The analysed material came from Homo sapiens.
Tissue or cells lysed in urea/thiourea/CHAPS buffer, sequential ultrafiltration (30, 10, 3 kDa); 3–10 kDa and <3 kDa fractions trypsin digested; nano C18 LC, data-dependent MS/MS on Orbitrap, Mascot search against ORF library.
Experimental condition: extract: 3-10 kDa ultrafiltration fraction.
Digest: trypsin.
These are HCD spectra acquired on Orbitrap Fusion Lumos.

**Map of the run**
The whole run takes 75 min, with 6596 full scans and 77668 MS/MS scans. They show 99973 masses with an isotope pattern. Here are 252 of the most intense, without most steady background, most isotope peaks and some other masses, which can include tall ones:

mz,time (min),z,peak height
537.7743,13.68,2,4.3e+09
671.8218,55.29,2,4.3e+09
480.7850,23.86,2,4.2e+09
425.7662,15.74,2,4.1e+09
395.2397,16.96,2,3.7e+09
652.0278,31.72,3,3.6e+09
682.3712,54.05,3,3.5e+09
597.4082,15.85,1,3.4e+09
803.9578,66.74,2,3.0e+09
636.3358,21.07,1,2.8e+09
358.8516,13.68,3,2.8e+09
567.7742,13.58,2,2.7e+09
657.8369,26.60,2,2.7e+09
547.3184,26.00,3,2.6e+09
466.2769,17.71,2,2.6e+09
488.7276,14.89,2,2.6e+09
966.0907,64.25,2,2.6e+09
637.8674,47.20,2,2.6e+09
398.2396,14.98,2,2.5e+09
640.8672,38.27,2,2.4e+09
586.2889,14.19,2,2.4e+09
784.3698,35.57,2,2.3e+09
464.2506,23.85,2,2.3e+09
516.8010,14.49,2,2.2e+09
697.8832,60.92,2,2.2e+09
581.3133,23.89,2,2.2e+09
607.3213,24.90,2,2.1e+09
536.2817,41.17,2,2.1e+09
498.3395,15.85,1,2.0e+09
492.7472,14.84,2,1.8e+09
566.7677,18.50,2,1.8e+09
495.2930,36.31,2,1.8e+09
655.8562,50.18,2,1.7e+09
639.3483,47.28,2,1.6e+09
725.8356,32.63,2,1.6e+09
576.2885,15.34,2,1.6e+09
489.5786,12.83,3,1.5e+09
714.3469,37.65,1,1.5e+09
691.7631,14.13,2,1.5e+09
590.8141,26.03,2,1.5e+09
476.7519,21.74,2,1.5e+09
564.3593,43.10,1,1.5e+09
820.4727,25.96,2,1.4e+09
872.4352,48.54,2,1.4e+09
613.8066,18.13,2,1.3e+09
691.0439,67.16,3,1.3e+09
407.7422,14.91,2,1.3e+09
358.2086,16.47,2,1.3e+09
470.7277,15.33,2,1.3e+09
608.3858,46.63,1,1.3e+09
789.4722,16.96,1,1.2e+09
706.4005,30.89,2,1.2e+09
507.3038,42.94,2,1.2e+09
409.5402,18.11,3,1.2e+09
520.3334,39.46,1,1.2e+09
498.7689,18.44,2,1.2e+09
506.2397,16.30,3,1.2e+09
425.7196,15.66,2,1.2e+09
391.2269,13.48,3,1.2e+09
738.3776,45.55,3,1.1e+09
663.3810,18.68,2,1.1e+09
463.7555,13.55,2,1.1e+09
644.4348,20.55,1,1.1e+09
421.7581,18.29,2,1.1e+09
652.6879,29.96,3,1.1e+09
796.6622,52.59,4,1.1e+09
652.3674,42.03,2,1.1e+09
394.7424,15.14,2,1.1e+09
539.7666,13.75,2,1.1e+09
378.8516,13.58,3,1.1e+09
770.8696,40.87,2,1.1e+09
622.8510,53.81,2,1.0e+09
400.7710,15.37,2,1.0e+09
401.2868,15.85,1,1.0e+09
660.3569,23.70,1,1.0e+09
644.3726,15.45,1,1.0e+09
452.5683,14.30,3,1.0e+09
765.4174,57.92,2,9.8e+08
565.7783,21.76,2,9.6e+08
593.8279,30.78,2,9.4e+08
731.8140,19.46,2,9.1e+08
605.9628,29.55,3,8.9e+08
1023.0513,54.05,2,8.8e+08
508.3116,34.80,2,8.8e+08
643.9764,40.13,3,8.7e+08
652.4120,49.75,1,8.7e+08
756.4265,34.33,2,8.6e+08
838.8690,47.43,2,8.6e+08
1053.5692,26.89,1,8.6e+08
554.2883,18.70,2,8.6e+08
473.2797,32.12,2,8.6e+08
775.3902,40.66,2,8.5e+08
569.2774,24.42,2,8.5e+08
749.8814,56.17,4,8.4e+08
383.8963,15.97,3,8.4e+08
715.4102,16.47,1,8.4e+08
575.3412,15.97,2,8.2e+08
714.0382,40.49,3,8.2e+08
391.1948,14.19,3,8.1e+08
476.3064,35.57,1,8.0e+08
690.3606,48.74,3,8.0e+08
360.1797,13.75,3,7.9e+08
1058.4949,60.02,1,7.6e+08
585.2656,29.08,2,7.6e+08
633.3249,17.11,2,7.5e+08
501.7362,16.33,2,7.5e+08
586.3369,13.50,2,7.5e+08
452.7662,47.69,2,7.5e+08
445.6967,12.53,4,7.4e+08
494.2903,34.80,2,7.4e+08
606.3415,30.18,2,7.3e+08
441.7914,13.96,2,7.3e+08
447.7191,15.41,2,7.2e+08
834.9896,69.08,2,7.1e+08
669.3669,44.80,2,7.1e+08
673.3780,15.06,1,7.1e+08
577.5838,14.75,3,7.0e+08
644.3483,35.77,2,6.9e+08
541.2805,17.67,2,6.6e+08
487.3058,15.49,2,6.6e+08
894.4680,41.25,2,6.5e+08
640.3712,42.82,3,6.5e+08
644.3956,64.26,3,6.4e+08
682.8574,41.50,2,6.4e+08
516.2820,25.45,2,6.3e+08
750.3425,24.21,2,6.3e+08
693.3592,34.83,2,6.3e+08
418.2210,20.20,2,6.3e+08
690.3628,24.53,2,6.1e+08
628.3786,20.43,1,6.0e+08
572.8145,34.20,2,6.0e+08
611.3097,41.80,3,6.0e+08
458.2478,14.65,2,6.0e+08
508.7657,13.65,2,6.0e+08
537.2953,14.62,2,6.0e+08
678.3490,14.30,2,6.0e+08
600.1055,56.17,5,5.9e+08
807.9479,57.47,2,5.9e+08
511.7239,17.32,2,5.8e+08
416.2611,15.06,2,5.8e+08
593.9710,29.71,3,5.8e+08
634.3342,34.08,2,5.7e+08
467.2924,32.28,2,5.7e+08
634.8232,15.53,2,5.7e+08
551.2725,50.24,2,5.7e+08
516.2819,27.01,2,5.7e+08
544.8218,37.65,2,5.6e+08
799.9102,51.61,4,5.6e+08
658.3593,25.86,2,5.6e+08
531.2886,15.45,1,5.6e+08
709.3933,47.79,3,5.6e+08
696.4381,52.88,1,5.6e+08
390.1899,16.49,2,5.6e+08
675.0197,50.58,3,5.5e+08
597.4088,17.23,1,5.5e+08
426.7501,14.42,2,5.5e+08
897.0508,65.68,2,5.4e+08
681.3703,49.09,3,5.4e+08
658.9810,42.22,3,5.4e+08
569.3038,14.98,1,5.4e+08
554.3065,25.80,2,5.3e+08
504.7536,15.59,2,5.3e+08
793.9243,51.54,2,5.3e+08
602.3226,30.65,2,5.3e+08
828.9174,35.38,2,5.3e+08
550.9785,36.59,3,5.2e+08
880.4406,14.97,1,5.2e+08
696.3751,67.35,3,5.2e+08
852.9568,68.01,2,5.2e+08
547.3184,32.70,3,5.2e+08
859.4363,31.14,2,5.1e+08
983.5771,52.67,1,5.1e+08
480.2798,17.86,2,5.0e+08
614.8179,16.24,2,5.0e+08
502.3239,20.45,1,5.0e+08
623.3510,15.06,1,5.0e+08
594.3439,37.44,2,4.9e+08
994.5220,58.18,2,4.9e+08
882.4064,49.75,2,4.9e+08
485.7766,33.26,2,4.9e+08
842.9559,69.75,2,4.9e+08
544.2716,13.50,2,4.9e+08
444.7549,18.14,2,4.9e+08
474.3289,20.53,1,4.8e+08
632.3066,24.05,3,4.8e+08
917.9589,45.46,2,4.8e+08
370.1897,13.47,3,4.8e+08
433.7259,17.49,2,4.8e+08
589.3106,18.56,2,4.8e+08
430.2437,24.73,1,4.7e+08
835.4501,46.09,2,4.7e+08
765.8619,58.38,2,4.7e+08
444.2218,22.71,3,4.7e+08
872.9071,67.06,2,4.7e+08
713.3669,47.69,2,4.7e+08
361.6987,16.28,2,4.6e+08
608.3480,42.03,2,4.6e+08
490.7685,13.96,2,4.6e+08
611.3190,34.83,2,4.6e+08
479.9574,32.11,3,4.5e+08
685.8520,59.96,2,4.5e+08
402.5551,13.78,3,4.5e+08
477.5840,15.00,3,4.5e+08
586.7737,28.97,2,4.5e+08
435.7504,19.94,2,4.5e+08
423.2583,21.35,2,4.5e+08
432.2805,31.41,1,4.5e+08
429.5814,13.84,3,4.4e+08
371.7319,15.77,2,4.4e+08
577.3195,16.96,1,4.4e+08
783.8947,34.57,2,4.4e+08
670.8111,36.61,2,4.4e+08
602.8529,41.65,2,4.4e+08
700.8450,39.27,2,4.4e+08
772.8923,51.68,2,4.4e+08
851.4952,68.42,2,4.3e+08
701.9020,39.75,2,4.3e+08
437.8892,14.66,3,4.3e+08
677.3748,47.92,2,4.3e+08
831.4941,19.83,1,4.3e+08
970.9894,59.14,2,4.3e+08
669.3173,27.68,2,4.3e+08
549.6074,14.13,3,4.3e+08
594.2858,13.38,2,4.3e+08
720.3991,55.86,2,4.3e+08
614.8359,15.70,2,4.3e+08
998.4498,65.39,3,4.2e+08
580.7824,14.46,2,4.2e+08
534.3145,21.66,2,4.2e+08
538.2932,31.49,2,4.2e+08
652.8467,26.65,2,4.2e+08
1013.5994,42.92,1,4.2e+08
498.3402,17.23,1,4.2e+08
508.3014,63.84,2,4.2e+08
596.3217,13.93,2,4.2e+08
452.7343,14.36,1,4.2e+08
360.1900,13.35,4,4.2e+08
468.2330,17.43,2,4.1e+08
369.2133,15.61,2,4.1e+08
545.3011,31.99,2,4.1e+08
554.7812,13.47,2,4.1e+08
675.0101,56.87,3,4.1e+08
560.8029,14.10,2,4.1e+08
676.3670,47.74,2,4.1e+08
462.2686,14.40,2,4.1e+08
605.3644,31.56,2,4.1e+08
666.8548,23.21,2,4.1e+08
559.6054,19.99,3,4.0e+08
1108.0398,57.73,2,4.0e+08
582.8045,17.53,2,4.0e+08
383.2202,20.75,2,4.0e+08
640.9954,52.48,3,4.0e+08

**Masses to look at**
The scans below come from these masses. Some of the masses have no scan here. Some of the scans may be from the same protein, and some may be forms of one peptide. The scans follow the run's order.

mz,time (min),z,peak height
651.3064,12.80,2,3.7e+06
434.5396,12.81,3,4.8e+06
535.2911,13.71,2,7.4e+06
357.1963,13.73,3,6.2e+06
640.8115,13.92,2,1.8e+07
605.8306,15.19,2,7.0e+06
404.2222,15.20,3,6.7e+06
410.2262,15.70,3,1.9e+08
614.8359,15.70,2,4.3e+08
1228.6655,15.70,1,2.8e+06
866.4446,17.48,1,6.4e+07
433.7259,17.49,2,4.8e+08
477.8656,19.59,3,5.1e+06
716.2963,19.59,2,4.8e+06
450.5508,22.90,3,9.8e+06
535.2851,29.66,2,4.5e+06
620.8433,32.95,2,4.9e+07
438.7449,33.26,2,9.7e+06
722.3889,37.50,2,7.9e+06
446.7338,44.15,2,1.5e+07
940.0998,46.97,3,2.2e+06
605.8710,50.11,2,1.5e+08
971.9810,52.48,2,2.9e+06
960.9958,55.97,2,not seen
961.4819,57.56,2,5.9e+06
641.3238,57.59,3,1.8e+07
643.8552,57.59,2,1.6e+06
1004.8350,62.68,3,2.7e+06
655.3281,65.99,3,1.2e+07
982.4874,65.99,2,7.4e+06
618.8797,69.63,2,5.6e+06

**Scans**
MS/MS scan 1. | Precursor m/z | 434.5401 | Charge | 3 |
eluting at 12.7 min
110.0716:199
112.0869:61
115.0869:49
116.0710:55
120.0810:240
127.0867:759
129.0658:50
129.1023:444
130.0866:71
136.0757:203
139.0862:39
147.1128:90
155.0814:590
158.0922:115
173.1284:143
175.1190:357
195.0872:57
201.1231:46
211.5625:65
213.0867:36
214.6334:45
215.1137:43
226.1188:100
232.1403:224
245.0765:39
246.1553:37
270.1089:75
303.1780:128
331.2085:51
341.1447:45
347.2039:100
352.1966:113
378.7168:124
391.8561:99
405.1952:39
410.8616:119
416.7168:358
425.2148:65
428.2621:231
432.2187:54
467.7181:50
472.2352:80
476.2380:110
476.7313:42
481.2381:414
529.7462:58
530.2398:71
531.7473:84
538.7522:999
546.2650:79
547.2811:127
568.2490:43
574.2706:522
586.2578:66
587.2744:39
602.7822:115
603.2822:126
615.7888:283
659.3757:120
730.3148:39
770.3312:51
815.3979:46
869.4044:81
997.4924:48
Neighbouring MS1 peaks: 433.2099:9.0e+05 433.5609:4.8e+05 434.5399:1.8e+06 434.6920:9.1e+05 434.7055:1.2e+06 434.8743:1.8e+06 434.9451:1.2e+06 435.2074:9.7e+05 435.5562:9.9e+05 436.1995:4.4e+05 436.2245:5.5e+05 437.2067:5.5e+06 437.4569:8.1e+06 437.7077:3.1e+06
Annotated peaks:
y1 +R 175.12
y2 +A 246.16
y3 +T 347.20
y5 +AE 547.28
y6++ +R 352.20
y7++ +E 416.72
y8++ +E 481.24
y9++ +D 538.75
y10++ +A 574.27
y11++ +G 602.78
b2 +(+26.02)-AG 155.08
b3 +A 226.12
b4 +D 341.14
y1-NH3 158.09
y7-NH3 815.40
y8-H2O++ 472.24
y9-H2O++ 529.75
y9-NH3++ 530.24
a2 127.09
int GA 129.07
int DE 245.08
immonium R-NH3 112.09
y11++ iso1 603.28
Best match: (+26.02)-AGADEERAETAR
Certainty: 85%
Source protein: T-complex protein 1 subunit beta (CCT2, P78371)

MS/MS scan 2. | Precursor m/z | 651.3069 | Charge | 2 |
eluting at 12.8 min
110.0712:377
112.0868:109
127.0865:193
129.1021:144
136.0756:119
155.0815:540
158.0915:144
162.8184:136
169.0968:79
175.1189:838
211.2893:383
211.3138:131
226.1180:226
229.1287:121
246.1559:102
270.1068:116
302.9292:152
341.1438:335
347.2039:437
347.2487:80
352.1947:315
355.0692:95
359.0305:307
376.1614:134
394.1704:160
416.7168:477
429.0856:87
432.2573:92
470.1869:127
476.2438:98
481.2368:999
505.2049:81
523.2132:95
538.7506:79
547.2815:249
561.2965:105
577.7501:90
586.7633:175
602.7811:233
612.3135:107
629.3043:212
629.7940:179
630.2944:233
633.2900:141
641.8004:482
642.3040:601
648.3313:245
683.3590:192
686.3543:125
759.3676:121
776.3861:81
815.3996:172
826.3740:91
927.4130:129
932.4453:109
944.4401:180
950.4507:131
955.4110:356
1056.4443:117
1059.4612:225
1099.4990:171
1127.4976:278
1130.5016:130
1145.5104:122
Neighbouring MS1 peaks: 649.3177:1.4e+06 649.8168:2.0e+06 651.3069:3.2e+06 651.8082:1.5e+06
Same neutral mass as scan 1, at another charge and at about the same time. The peaks in common include scan 1's y2, y3, y5, y6++, y7++, y8++, y9++ and y11++.
Annotated peaks:
y1 +R 175.12
y2 +A 246.16
y3 +T 347.20
y4 +E 476.24
y5 +A 547.28
y6++ +R 352.19
y7++ +E 416.72
y8++ +E 481.24
y9++ +D 538.75
y11++ +GA 602.78
b2 +(+26.02)-AG 155.08
b3 +A 226.12
b4 +D 341.14
b5 +E 470.19
b8 +ERA 826.37
b9 +E 955.41
b11 +TA 1127.50
y1-NH3 158.09
y2-NH3 229.13
y6-NH3 686.35
y7-NH3 815.40
y8-NH3 944.44
y9-NH3 1059.46
y10-NH3 1130.50
a2 127.09
a9 927.41
a11 1099.50
precursor-H2O++ 642.30
immonium R-NH3 112.09
Best match: (+26.02)-AGADEERAETAR
Certainty: 90%
Source protein: T-complex protein 1 subunit beta (CCT2, P78371)

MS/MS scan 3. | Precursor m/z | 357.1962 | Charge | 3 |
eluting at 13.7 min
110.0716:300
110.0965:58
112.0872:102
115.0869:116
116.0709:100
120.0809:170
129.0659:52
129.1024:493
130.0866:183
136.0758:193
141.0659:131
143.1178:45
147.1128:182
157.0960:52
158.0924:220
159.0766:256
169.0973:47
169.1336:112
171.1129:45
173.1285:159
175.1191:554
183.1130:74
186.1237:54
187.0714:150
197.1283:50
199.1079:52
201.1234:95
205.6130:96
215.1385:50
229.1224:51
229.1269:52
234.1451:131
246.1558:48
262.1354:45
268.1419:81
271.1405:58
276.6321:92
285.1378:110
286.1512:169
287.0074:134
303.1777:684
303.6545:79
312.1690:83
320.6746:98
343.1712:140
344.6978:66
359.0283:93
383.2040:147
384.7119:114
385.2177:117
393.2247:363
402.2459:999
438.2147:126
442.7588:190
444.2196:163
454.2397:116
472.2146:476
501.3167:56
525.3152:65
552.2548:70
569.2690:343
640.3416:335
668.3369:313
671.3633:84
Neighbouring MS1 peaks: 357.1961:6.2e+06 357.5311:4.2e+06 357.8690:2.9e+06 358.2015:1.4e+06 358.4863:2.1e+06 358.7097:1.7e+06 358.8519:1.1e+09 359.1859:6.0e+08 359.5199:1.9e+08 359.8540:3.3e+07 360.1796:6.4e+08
Annotated peaks:
y1 +R 175.12
y2 +A 246.16
y3 +G 303.18
y4 +V 402.25
y5 +V 501.32
b2 +DA 187.07
b3 +R 343.17
b4 +E 472.21
b5 +P 569.27
b5++ 285.14
b6 +V 668.34
y1-NH3 158.09
y2-NH3 229.13
y3-NH3 286.15
y4-NH3 385.22
a2 159.08
a4 444.22
a6 640.34
int GA 129.07
int VG-CO 129.10
int VG 157.10
int PV-CO 169.13
int PV 197.13
int REP 383.20
int AREP 454.24
immonium R-NH3 112.09
Best match: DAREPVVGAR
Certainty: 99%
Source protein: Chitinase domain-containing protein 1 (CHID1, Q9BWS9)

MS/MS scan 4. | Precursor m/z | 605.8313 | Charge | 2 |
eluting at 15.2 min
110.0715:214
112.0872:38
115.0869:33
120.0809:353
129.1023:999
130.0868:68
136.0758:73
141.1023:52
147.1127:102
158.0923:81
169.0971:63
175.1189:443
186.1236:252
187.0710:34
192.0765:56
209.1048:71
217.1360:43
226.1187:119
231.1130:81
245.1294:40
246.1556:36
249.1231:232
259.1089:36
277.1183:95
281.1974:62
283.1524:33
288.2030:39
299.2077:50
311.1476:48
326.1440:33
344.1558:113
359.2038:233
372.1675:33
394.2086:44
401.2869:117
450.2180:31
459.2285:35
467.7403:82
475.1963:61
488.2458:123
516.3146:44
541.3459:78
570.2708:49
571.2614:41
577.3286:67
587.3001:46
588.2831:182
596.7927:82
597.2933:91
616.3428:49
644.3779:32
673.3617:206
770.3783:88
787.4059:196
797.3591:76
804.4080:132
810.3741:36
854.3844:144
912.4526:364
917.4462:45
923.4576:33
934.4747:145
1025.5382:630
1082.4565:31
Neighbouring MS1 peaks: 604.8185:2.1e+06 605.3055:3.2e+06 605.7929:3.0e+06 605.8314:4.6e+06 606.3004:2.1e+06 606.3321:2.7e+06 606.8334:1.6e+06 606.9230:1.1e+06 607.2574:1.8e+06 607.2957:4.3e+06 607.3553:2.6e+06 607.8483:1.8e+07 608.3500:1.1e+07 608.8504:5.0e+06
Annotated peaks:
y1 +R 175.12
y2 +I 288.20
y3 +L 401.29
y4 +D 516.31
y5 +Q 644.38
y8 +D(-18.01)GN 912.45
y9 +L 1025.54
b2 +GK 186.12
b3 +L 299.21
b8 810.37
b9 +L 923.46
y1-NH3 158.09
b2-NH3 169.10
b3-H2O 281.20
immonium R-NH3 112.09
Best match: GKLD(-18.01)GNQDLIR
Certainty: 85%
Source protein: Isocitrate dehydrogenase [NADP], mitochondrial (IDH2, P48735)

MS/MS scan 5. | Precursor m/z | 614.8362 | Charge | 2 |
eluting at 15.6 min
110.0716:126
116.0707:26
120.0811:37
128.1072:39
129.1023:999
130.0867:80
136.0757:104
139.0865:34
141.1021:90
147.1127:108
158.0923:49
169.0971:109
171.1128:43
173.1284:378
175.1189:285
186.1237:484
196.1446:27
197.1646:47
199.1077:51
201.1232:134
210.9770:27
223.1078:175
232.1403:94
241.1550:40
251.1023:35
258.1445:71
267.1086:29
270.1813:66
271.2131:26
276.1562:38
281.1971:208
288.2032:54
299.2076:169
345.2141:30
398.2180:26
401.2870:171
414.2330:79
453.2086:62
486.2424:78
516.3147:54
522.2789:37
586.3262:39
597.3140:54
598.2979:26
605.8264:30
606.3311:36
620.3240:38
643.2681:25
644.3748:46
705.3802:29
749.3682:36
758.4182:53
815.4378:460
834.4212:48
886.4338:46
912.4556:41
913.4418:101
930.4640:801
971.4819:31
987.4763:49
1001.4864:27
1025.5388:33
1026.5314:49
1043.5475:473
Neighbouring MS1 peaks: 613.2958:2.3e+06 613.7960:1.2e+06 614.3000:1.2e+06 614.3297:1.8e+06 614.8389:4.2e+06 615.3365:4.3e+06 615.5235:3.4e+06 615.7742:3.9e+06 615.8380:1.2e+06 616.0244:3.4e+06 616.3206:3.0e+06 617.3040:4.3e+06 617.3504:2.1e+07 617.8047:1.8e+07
Compared with scan 4, this peptide measures about 18.01 Da heavier. Recurring here: scan 4's b2, b3, y1, y2, y3, y4 and y5. Moved by the same mass: that scan's y8 to 930.46, y9 to 1043.55.
Annotated peaks:
y1 +R 175.12
y2 +I 288.20
y3 +L 401.29
y4 +D 516.31
y5 +Q 644.37
y6 +N 758.42
y7 +G 815.44
y8 +D 930.46
y9 +L 1043.55
y9++ 522.28
y10++ +K 586.33
b2 +GK 186.12
b3 +L 299.21
b4 +D 414.23
y1-NH3 158.09
y8-H2O 912.46
y8-NH3 913.44
y9-H2O 1025.54
y9-NH3 1026.53
b2-NH3 169.10
b3-H2O 281.20
a3 271.21
precursor-H2O++ 605.83
precursor-H2O++ iso1 606.33
Best match: GKLDGNQDLIR
Certainty: 99%
Source protein: Isocitrate dehydrogenase [NADP], mitochondrial (IDH2, P48735)

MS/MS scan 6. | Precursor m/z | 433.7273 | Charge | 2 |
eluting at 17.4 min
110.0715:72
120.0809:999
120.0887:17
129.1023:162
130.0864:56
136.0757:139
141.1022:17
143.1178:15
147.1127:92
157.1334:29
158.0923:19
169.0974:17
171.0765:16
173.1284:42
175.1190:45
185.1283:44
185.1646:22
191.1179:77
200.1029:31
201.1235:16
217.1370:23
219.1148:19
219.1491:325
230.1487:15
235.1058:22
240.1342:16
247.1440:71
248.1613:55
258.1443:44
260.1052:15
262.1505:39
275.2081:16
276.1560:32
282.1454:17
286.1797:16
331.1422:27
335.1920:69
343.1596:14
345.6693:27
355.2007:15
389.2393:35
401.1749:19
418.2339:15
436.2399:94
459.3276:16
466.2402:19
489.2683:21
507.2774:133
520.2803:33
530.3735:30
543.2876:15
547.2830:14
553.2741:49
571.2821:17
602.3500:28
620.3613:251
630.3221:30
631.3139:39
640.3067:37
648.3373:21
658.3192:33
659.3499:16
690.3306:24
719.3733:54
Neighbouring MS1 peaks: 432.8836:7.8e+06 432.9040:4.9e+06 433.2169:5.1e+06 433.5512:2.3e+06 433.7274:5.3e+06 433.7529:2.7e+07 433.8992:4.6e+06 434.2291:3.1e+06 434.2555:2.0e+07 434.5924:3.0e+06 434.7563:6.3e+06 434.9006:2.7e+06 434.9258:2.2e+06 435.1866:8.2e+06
Annotated peaks:
y1 +K 147.11
y2 +E 276.16
y3 +L 389.24
y4 +M 520.28
y5 +Q 648.34
y6 +A 719.37
b2 +FA 219.11
y1-H2O 129.10
y1-NH3 130.09
y2-H2O 258.14
y5-H2O 630.32
y5-NH3 631.31
a2 191.12
int AQM 331.14
immonium F 120.08
Best match: FAQMLEK
Certainty: 99%
Source protein: Isocitrate dehydrogenase [NADP], mitochondrial (IDH2, P48735)

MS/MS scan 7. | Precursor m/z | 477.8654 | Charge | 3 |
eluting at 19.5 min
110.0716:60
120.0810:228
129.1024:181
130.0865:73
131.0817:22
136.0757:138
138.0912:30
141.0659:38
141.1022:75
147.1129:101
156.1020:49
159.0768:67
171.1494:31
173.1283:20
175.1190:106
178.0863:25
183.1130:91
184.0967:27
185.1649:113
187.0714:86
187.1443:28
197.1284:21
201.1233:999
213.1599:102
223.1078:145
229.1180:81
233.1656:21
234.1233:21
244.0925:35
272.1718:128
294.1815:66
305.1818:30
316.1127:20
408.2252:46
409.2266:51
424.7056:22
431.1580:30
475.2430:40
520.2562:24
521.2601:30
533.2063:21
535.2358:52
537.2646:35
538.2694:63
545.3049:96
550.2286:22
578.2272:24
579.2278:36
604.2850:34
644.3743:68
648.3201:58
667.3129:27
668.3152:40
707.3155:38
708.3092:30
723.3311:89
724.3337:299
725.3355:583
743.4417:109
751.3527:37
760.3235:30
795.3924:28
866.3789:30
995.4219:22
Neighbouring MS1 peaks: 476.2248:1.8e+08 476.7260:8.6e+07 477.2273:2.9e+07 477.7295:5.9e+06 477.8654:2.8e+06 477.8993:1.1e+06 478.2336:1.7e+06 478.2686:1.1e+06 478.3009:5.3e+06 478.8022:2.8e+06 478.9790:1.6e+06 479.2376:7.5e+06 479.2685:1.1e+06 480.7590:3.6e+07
Annotated peaks:
y1 +R 175.12
y3 +YH 475.24
y4 +E 604.29
y5 +F 751.35
y6 +D 866.38
y7 +E 995.42
a2 223.11
immonium H 110.07
immonium F 120.08
immonium Y 136.08
Best match: SYGEEDFEYHR
Certainty: 99%
Source protein: Anion exchange protein 2 (SLC4A2, P04920)

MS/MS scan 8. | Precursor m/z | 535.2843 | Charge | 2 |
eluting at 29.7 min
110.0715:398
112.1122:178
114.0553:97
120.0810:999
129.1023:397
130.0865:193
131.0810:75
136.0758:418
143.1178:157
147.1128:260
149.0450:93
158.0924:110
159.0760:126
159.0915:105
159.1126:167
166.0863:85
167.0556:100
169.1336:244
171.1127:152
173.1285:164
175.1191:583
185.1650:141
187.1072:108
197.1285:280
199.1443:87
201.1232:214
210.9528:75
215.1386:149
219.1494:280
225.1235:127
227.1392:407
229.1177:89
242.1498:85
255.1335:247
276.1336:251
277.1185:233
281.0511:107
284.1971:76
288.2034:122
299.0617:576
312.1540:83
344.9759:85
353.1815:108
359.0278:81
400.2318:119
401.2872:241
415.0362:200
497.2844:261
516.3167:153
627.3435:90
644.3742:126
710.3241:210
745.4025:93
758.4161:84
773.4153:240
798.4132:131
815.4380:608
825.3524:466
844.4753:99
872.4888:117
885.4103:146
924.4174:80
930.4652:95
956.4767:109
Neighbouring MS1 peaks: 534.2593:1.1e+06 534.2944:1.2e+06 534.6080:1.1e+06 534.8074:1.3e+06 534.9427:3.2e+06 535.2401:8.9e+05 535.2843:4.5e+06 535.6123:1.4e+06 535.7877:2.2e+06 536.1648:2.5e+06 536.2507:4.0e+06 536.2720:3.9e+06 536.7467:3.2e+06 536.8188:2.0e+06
Against scan 5, this peptide measures about 159.10 Da lighter. Shared peaks include scan 5's y1, y2, y3, y4, y5, y6, y7 and y8. Moved by the same mass: scan 5's b4 to 255.13 (b2 here).
Annotated peaks:
y1 +R 175.12
y2 +I 288.20
y3 +L 401.29
y4 +D 516.32
y5 +Q 644.37
y6 +N 758.42
y7 +G 815.44
y8 +D 930.47
b2 +(+26.02)-LD 255.13
b3 +G 312.15
y1-NH3 158.09
y5-NH3 627.34
y7-NH3 798.41
a1 112.11
a2 227.14
Best match: (+26.02)-LDGNQDLIR
Certainty: 85%
Source protein: Isocitrate dehydrogenase [NADP], mitochondrial (IDH2, P48735)

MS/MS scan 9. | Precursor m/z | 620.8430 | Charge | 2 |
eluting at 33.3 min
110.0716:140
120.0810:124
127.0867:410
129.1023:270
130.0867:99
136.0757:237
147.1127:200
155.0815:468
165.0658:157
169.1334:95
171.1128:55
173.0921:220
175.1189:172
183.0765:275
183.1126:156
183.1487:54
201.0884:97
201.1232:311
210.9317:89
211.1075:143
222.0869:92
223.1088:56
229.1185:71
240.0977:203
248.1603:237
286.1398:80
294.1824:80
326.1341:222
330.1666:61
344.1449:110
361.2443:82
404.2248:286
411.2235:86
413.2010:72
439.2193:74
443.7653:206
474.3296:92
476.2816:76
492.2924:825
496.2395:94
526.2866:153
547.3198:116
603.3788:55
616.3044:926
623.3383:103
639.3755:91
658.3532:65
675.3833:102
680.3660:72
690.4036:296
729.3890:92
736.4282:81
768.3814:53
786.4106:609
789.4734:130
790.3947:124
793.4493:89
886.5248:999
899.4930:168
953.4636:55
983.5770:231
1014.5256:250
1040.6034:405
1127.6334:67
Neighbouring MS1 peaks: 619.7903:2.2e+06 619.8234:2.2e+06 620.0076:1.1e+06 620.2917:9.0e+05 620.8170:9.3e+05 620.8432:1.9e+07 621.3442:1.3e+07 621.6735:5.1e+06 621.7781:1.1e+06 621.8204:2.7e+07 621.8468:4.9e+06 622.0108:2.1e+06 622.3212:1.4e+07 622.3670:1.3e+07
Annotated peaks:
y1 +R 175.12
y7 789.47
y8 +P 886.52
y8++ 443.77
y9 +P 983.58
y9++ 492.29
b2-H2O 240.10
immonium F 120.08
Best match: QEPPFPLGVTR
Certainty: 90%
Source protein: Pleckstrin homology-like domain family A member 1 (PHLDA1, Q8WV24)

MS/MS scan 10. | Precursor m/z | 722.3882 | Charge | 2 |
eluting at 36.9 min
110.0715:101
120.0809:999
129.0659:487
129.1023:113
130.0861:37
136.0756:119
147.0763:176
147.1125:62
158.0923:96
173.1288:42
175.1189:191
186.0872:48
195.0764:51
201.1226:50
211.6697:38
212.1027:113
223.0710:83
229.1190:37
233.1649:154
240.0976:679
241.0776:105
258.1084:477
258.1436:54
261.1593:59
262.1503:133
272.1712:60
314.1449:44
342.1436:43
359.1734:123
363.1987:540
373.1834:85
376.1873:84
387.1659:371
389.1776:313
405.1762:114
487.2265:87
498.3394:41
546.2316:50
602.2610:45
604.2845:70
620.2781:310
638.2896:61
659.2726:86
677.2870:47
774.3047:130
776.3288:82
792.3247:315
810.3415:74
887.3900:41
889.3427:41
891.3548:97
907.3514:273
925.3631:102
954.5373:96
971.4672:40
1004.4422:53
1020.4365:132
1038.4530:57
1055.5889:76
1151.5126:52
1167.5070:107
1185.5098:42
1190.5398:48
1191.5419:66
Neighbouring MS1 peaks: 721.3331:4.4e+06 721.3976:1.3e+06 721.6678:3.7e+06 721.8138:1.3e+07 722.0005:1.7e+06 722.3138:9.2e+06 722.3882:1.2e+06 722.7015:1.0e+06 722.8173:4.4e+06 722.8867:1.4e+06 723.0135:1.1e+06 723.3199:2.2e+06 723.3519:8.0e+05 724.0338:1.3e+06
Annotated peaks:
y1 +R 175.12
y2 +P 272.17
y4 +LL 498.34
y9 954.54
y10 +T 1055.59
b3 +IGS 258.14
y1-NH3 158.09
Best match: IGSMTGAEQALLPR
Certainty: 90%
Source protein: Anion exchange protein 2 (SLC4A2, P04920)

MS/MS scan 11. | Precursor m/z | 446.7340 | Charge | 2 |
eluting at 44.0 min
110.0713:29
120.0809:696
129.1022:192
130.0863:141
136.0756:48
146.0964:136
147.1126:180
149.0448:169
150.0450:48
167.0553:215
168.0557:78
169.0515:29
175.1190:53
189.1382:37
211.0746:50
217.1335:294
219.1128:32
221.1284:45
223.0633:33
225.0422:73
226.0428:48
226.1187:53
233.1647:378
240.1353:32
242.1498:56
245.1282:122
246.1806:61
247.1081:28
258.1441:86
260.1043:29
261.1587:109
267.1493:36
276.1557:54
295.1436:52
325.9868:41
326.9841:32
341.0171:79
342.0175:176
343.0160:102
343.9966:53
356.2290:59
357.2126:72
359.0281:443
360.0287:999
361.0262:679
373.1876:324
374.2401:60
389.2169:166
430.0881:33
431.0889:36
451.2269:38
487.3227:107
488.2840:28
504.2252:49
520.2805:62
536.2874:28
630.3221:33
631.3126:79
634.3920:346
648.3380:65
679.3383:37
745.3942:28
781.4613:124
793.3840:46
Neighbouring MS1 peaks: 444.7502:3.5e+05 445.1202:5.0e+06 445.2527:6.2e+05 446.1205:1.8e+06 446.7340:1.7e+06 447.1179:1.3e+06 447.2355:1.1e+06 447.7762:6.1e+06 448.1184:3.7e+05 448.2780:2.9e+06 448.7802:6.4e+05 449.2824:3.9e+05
Against scan 6, this peptide measures about 26.01 Da heavier. Shared peaks include scan 6's y1, y2, y4 and y5. Shifted by that mass: scan 6's b2 to 245.13.
Annotated peaks:
y1 +K 147.11
y2 +E 276.16
y4 +ML 520.28
y5 +Q 648.34
b2 +(+26.02)-FA 245.13
b3 +Q 373.19
b4 +M 504.23
y1-H2O 129.10
y1-NH3 130.09
y2-H2O 258.14
y5-H2O 630.32
y5-NH3 631.31
a1 146.10
a2 217.13
immonium F 120.08
Best match: (+26.02)-FAQMLEK
Certainty: 75%
Source protein: Isocitrate dehydrogenase [NADP], mitochondrial (IDH2, P48735), if the peptide is right

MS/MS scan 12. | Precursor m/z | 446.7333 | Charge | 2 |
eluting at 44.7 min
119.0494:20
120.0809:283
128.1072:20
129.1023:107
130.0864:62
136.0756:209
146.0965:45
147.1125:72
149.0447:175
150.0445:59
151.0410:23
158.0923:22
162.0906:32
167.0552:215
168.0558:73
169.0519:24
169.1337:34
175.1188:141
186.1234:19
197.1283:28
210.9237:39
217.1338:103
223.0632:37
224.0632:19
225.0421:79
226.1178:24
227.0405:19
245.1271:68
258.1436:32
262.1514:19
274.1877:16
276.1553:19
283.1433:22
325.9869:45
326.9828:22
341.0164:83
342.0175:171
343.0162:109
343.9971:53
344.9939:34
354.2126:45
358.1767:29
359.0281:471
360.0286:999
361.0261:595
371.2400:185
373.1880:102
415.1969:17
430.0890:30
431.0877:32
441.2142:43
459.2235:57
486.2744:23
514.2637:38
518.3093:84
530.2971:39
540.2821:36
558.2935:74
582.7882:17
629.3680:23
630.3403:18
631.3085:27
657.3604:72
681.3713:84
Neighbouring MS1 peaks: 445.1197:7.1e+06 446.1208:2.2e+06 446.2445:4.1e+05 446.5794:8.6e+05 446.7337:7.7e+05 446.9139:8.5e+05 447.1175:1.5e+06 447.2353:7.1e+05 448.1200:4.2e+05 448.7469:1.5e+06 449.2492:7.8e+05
Annotated peaks:
y1 +K 147.11
y2 +E 276.16
b2 +(+26.02)-FA 245.13
b3 +Q 373.19
y1-H2O 129.10
y1-NH3 130.09
y2-H2O 258.14
y5-H2O 630.34
y5-NH3 631.31
a1 146.10
a2 217.13
immonium F 120.08
Best match: (+26.02)-FAQMLEK
Certainty: 35%
Source protein: Isocitrate dehydrogenase [NADP], mitochondrial (IDH2, P48735), if the peptide is right

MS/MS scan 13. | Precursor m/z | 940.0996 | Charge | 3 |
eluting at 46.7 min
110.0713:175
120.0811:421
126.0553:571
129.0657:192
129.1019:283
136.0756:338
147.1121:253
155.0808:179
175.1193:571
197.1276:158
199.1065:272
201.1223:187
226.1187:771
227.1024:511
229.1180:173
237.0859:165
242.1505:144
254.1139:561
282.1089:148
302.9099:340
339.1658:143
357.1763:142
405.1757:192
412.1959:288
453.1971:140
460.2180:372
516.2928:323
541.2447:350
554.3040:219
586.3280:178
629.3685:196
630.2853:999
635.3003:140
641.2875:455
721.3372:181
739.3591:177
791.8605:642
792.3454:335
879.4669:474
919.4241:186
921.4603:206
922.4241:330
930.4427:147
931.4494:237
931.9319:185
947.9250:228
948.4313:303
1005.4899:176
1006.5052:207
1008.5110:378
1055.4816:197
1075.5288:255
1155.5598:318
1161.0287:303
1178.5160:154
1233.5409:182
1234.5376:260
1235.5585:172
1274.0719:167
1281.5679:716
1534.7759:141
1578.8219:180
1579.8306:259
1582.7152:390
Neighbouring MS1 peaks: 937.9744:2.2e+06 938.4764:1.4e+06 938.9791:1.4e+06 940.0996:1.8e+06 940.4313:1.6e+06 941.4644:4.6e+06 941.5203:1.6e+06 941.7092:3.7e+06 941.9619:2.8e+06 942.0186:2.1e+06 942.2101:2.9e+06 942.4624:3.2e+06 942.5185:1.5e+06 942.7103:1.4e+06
Annotated peaks:
y1 +R 175.12
y4 +ELH 554.30
y8 1055.48
y10 +PE 1281.57
y10++ 641.29
y13 +PGF 1582.72
y13++ 791.86
y16++ +PGT 919.42
y17++ +G 947.93
y21++ 1161.03
y23++ +PE 1274.07
b2-H2O 254.11
int PEPE 453.20
immonium H 110.07
immonium F 120.08
y17++ iso1 948.43
Best match: (+42.01)-TQPEPESLGPGTPGFPEQEEDELHR
Certainty: 90%
Source protein: a variant or close relative of Anion exchange protein 2 (SLC4A2, P04920)

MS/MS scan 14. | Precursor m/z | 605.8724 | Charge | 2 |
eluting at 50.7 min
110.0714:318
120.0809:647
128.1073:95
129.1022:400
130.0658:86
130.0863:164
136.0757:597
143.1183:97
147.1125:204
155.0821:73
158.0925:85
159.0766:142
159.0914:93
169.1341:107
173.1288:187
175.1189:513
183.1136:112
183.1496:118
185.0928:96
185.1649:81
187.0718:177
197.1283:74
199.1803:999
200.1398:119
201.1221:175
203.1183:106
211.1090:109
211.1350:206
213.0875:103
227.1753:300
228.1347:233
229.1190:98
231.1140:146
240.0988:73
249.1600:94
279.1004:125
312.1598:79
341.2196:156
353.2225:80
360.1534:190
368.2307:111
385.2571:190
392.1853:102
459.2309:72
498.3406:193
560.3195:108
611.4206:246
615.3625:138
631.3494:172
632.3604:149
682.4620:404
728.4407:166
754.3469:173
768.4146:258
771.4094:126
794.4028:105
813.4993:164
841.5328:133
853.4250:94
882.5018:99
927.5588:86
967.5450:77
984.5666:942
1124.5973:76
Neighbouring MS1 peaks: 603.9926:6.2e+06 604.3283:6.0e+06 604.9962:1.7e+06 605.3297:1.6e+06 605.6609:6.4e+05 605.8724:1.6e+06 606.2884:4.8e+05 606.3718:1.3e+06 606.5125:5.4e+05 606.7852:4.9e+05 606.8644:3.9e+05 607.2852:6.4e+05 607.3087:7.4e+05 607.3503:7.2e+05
Annotated peaks:
y1 +R 175.12
y3 +PI 385.26
y4 +L 498.34
y5 +L 611.42
y6 +A 682.46
y7 +M 813.50
y9 +GN 984.57
b2 +LI 227.18
y1-NH3 158.09
y3-NH3 368.23
y9-NH3 967.55
a2 199.18
Best match: LIGNMALLPIR
Certainty: 99%
Source protein: Actin-related protein 2/3 complex subunit 3 (ARPC3, O15145)

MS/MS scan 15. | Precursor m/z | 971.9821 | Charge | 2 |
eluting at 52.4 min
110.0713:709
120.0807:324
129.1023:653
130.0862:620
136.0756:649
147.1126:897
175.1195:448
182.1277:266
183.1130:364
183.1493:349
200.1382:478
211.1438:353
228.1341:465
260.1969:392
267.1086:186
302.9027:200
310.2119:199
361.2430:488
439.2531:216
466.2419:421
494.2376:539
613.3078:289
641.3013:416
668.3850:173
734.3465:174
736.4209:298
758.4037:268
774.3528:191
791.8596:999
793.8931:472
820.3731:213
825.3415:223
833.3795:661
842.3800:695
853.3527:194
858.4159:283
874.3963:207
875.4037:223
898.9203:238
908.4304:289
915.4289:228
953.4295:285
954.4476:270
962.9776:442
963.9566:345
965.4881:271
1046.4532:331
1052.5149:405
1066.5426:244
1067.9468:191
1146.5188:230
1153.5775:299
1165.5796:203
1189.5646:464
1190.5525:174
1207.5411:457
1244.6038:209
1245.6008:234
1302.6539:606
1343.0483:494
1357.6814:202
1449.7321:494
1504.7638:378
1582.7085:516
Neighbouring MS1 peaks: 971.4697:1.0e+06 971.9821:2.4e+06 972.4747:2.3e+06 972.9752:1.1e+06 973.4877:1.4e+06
Annotated peaks:
y1 +K 147.11
y2 +I 260.20
y3 +T 361.24
y6 +FLD 736.42
y10 1189.56
y11 +L 1302.65
y12 +F 1449.73
y13++ +H 793.89
y14++ +E 858.42
y15++ +N 915.43
b2 +LN 228.13
b4 +EH 494.24
b5 +F 641.30
b10 1207.54
b12++ +FL 734.35
b13 +D 1582.71
b13++ 791.86
b14++ +T 842.38
b15++ +I 898.92
y1-H2O 129.10
y1-NH3 130.09
b9-H2O 1052.51
b14-H2O++ 833.38
a2 200.14
a4 466.24
a5 613.31
precursor-H2O++ 962.98
int EH 267.11
immonium H 110.07
immonium F 120.08
Best match: LNEHFLNTTDFLDTIK and a sodium ion in place of a proton (+21.982 Da), position not fixed by the fragments
Certainty: 90%
Source protein: Isocitrate dehydrogenase [NADP], mitochondrial (IDH2, P48735)

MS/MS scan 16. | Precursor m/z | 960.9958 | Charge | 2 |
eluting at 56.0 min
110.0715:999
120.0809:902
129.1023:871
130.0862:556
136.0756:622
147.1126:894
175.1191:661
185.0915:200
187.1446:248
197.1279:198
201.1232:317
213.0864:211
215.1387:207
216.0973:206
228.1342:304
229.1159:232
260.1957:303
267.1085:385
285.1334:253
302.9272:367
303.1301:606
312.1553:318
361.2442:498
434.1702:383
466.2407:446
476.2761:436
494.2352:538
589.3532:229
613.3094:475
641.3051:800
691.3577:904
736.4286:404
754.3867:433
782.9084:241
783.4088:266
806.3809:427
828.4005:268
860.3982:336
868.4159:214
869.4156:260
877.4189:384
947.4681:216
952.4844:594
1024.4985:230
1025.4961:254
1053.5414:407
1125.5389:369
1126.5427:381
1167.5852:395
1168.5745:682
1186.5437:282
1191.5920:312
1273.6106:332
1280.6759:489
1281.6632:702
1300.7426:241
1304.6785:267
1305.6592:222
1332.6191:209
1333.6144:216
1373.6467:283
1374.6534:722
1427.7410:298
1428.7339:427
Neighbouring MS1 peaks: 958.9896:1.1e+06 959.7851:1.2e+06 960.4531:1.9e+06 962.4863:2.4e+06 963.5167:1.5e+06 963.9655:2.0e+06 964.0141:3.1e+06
Relative to scan 15, this peptide measures about 21.97 Da lighter. The peaks in common include that scan's b2, b4, b5, y1, y2, y3 and y6. Moved by the same mass, divided by the ion's charge: scan 15's y10 to 1167.59, y11 to 1280.68, y12 to 1427.74, y13++ to 782.91.
Annotated peaks:
y1 +K 147.11
y2 +I 260.20
y3 +T 361.24
y4 +D 476.28
y5 +L 589.35
y6 +F 736.43
y8 +TD 952.48
y9 +T 1053.54
y10 +N 1167.59
y11 +L 1280.68
y12 +F 1427.74
y13++ +H 782.91
b2 +LN 228.13
b4 +EH 494.24
b5 +F 641.31
b6 +L 754.39
b7 +N 868.42
b11 1332.62
y1-H2O 129.10
y1-NH3 130.09
a4 466.24
a5 613.31
immonium H 110.07
immonium F 120.08
y13++ iso1 783.41
b11 iso1 1333.61
y12 iso1 1428.73
Best match: LNEHFLNTTDFLDTIK
Certainty: 99%
Source protein: Isocitrate dehydrogenase [NADP], mitochondrial (IDH2, P48735)

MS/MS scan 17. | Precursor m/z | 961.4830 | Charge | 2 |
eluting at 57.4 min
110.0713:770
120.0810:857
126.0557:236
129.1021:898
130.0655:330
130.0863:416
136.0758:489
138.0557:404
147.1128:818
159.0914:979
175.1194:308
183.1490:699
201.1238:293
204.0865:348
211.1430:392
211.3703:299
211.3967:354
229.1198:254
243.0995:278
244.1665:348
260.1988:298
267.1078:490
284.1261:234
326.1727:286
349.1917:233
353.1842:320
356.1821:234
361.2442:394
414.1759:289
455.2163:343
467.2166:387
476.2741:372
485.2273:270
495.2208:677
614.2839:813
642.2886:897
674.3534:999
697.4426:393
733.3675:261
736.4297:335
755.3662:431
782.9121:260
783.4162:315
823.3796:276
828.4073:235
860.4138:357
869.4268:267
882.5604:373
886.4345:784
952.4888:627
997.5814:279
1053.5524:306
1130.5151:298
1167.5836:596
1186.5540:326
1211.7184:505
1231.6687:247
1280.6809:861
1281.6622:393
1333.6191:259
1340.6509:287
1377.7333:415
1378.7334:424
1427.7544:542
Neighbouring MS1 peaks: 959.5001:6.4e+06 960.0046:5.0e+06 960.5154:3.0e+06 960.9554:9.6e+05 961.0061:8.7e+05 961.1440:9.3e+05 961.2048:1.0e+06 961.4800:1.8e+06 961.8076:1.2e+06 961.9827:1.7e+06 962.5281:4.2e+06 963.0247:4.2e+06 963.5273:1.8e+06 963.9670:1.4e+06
Compared with scan 16, the neutral mass is about 0.97 Da heavier. Recurring here: that scan's y4, y6, y8, y9, y10, y11, y12 and y13++. Shifted by that mass: that scan's b4 to 495.22, b5 to 642.29, b6 to 755.37, b11 to 1333.62.
Annotated peaks:
y1 +K 147.11
y2 +I 260.20
y3 +T 361.24
y4 +D 476.27
y6 +FL 736.43
y8 +TD 952.49
y9 +T 1053.55
y10 +N 1167.58
y11 +L 1280.68
y12 +F 1427.75
y13++ +H 782.91
b2 +LN(+0.98) 229.12
b4 +EH 495.22
b5 +F 642.29
b6 +L 755.37
b7 +N 869.43
b10 +TTD 1186.55
b11 +F 1333.62
y1-H2O 129.10
y1-NH3 130.09
b14-NH3++ 823.38
a2 201.12
immonium H 110.07
immonium F 120.08
y13++ iso1 783.42
Best match: LN(+0.98)EHFLNTTDFLDTIK
Certainty: 95%
Source protein: Isocitrate dehydrogenase [NADP], mitochondrial (IDH2, P48735)

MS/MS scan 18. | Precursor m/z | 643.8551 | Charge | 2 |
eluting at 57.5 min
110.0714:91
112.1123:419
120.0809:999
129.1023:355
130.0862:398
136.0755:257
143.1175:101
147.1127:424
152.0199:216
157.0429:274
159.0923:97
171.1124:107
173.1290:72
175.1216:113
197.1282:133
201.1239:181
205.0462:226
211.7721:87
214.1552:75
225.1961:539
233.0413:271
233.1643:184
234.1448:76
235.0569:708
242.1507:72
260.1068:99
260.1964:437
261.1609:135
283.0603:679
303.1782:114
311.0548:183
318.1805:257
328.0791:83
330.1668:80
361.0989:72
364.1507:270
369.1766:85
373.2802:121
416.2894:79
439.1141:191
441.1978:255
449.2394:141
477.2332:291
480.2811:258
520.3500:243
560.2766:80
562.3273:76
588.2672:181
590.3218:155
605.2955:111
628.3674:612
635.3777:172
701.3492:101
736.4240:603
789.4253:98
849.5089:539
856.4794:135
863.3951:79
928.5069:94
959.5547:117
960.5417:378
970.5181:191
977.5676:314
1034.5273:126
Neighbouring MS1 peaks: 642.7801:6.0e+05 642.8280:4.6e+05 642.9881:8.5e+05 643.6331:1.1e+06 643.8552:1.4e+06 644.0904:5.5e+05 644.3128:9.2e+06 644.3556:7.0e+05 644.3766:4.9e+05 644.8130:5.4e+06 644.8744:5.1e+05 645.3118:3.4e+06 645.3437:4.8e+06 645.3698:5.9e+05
Annotated peaks:
y1 +K 147.11
y2 +L 260.20
y9 1034.53
y1-H2O 129.10
y1-NH3 130.09
y9-CH4SO 970.52
a1 112.11
a2 225.20
Best match: (+26.02)-LIDDM(+15.99)VAQVLK
Certainty: 40%
Source protein: Isocitrate dehydrogenase [NADP], mitochondrial (IDH2, P48735), if the peptide is right

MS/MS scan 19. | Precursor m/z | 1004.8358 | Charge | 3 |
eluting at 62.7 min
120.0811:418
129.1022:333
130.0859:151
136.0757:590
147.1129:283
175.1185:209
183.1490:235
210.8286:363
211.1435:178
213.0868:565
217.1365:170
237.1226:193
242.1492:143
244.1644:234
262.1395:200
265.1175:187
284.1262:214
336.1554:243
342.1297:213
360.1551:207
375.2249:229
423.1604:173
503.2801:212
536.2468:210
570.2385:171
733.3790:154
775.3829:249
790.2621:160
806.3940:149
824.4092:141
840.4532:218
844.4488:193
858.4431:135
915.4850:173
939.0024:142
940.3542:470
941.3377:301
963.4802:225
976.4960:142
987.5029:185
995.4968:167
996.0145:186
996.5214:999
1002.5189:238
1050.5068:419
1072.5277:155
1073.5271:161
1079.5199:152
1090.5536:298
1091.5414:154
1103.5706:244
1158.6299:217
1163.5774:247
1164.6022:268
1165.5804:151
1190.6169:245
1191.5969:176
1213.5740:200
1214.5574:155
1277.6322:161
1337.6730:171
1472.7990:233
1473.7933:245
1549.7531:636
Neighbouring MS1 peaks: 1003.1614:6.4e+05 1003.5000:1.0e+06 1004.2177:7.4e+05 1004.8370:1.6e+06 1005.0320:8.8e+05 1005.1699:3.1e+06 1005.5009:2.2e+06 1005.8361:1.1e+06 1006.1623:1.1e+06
Annotated peaks:
y1 +K 147.11
y2 +D 262.14
y3 +I 375.22
y4 +Q 503.28
y7 +NNI 844.45
y8 +A 915.49
y9 +S 1002.52
y10 +T 1103.57
y11 +S 1190.62
y12 +F 1337.67
y14 +PD 1549.75
y14++ 775.38
b2 +TY 265.12
b3 +A 336.16
b9 976.50
b10 +N 1090.55
y1-H2O 129.10
y1-NH3 130.09
b8-NH3 858.44
b10-H2O 1072.53
b10-NH3 1073.53
a2 237.12
int PDF 360.16
immonium F 120.08
immonium Y 136.08
Best match: TYALQLANTNPLYPDFSTSANNIQIDK
Certainty: 99%
Source protein: N-acetylgalactosamine kinase (GALK2, Q01415)

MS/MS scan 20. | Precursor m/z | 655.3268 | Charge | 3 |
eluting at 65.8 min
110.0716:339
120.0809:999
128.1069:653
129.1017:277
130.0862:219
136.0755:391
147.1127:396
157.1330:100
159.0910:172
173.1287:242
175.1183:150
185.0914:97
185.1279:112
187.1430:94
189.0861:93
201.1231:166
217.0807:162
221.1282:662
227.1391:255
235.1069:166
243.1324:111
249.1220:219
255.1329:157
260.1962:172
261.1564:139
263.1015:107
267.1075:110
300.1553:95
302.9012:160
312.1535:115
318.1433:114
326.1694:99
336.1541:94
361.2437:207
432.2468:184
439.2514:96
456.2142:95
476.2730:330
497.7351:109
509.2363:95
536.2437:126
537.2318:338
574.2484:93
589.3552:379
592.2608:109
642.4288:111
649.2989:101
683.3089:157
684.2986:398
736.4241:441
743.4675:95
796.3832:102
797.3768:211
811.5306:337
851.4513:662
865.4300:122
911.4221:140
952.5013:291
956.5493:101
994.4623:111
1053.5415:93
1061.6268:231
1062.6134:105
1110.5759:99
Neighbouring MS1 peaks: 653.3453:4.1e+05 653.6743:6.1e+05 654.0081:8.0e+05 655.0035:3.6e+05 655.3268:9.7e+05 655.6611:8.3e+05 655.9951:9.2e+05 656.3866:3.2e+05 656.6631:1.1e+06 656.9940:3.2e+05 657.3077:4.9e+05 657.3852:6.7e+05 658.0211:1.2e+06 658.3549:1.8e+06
Against scan 16, this peptide measures about 42.98 Da heavier. Shared peaks include scan 16's y1, y2, y3, y4, y5, y6, y8 and y9. Moved by the same mass: scan 16's b5 to 684.30.
Annotated peaks:
y1 +K 147.11
y2 +I 260.20
y3 +T 361.24
y4 +D 476.27
y5 +L 589.36
y6 +F 736.42
y7 +D 851.45
y8 +T 952.50
y9 +T 1053.54
b4 537.23
b5 +F 684.30
b7 +LN 911.42
b7++ 456.21
y1-NH3 130.09
b8-H2O 994.46
b8-H2O++ 497.74
a1 129.10
int TD-CO 189.09
int TD 217.08
int DF-CO 235.11
int DF 263.10
int EH 267.11
immonium H 110.07
immonium F 120.08
Best match: (+43.01)-LNEHFLNTTDFLDTIK
Certainty: 85%
Source protein: Isocitrate dehydrogenase [NADP], mitochondrial (IDH2, P48735)

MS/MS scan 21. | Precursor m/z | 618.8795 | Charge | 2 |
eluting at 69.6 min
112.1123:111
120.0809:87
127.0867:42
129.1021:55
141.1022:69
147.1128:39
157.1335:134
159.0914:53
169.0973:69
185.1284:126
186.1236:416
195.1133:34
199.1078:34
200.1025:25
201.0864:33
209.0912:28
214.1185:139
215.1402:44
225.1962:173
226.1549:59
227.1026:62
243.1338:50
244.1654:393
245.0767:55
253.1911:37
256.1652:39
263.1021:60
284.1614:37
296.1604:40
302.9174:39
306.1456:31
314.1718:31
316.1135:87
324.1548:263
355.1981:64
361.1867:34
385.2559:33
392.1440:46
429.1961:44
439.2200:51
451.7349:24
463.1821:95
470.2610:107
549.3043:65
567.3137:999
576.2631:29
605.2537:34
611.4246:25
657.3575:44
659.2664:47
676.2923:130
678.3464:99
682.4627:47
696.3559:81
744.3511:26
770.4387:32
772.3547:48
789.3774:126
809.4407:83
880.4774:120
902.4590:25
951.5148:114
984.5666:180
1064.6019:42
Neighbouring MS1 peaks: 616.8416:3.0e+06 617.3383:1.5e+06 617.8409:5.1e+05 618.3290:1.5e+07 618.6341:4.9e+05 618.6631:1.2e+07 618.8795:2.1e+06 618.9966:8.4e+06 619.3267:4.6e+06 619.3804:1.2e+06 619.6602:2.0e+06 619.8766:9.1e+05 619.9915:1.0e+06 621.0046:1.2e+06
Annotated peaks:
y3 +PIR 385.26
y5 +LL 611.42
y6 +A 682.46
y9 +GNM 984.57
b2 +(+26.02)-LI 253.19
a1 112.11
a2 225.20
Best match: (+26.02)-LIGNMALLPIR
Certainty: 35%
Source protein: Actin-related protein 2/3 complex subunit 3 (ARPC3, O15145), if the peptide is right

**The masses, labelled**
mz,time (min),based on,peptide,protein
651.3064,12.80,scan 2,(+26.02)-AGADEERAETAR,CCT2
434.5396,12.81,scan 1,(+26.02)-AGADEERAETAR,CCT2
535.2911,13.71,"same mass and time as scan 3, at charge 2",DAREPVVGAR,CHID1
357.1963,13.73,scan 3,DAREPVVGAR,CHID1
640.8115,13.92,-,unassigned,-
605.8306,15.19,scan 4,GKLD(-18.01)GNQDLIR,IDH2
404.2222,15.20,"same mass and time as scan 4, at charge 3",GKLD(-18.01)GNQDLIR,IDH2
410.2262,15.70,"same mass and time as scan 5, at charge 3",GKLDGNQDLIR,IDH2
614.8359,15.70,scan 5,GKLDGNQDLIR,IDH2
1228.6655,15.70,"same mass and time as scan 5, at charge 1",GKLDGNQDLIR,IDH2
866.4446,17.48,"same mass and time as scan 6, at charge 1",FAQMLEK,IDH2
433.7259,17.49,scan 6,FAQMLEK,IDH2
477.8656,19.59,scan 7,SYGEEDFEYHR,SLC4A2
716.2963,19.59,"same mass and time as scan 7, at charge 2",SYGEEDFEYHR,SLC4A2
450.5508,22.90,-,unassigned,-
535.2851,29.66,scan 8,(+26.02)-LDGNQDLIR,IDH2
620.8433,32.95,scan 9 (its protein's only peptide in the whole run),QEPPFPLGVTR,PHLDA1 (rests on one peptide)
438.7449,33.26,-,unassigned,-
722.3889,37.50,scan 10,IGSMTGAEQALLPR,SLC4A2
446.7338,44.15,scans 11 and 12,(+26.02)-FAQMLEK (uncertain),"IDH2, if the peptide is right"
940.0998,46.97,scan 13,(+42.01)-TQPEPESLGPGTPGFPEQEEDELHR,a variant or close relative of SLC4A2
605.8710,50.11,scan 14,LIGNMALLPIR,ARPC3
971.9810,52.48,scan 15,"LNEHFLNTTDFLDTIK and a sodium ion in place of a proton (+21.982 Da), position not fixed by the fragments",IDH2
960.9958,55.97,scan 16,LNEHFLNTTDFLDTIK,IDH2
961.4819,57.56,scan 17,LN(+0.98)EHFLNTTDFLDTIK,IDH2
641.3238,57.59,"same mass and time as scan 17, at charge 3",LN(+0.98)EHFLNTTDFLDTIK,IDH2
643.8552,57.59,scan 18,(+26.02)-LIDDM(+15.99)VAQVLK (only a guess),"IDH2, if the peptide is right"
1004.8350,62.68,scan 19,TYALQLANTNPLYPDFSTSANNIQIDK,GALK2
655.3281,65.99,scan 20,(+43.01)-LNEHFLNTTDFLDTIK,IDH2
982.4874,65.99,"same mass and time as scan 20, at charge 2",(+43.01)-LNEHFLNTTDFLDTIK,IDH2
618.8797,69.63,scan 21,(+26.02)-LIGNMALLPIR (only a guess),"ARPC3, if the peptide is right"

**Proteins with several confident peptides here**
- Scans 4, 5, 6, 8, 15, 16, 17 and 20: 4 peptides of Isocitrate dehydrogenase [NADP], mitochondrial (IDH2, P48735). These scans cover residues 383-400 and 427-442 of its 452 residues. Scans 11, 12 and 18 may belong here too.
- Scans 7, 10 and 13: 3 peptides of Anion exchange protein 2 (SLC4A2, P04920) or of its close relatives.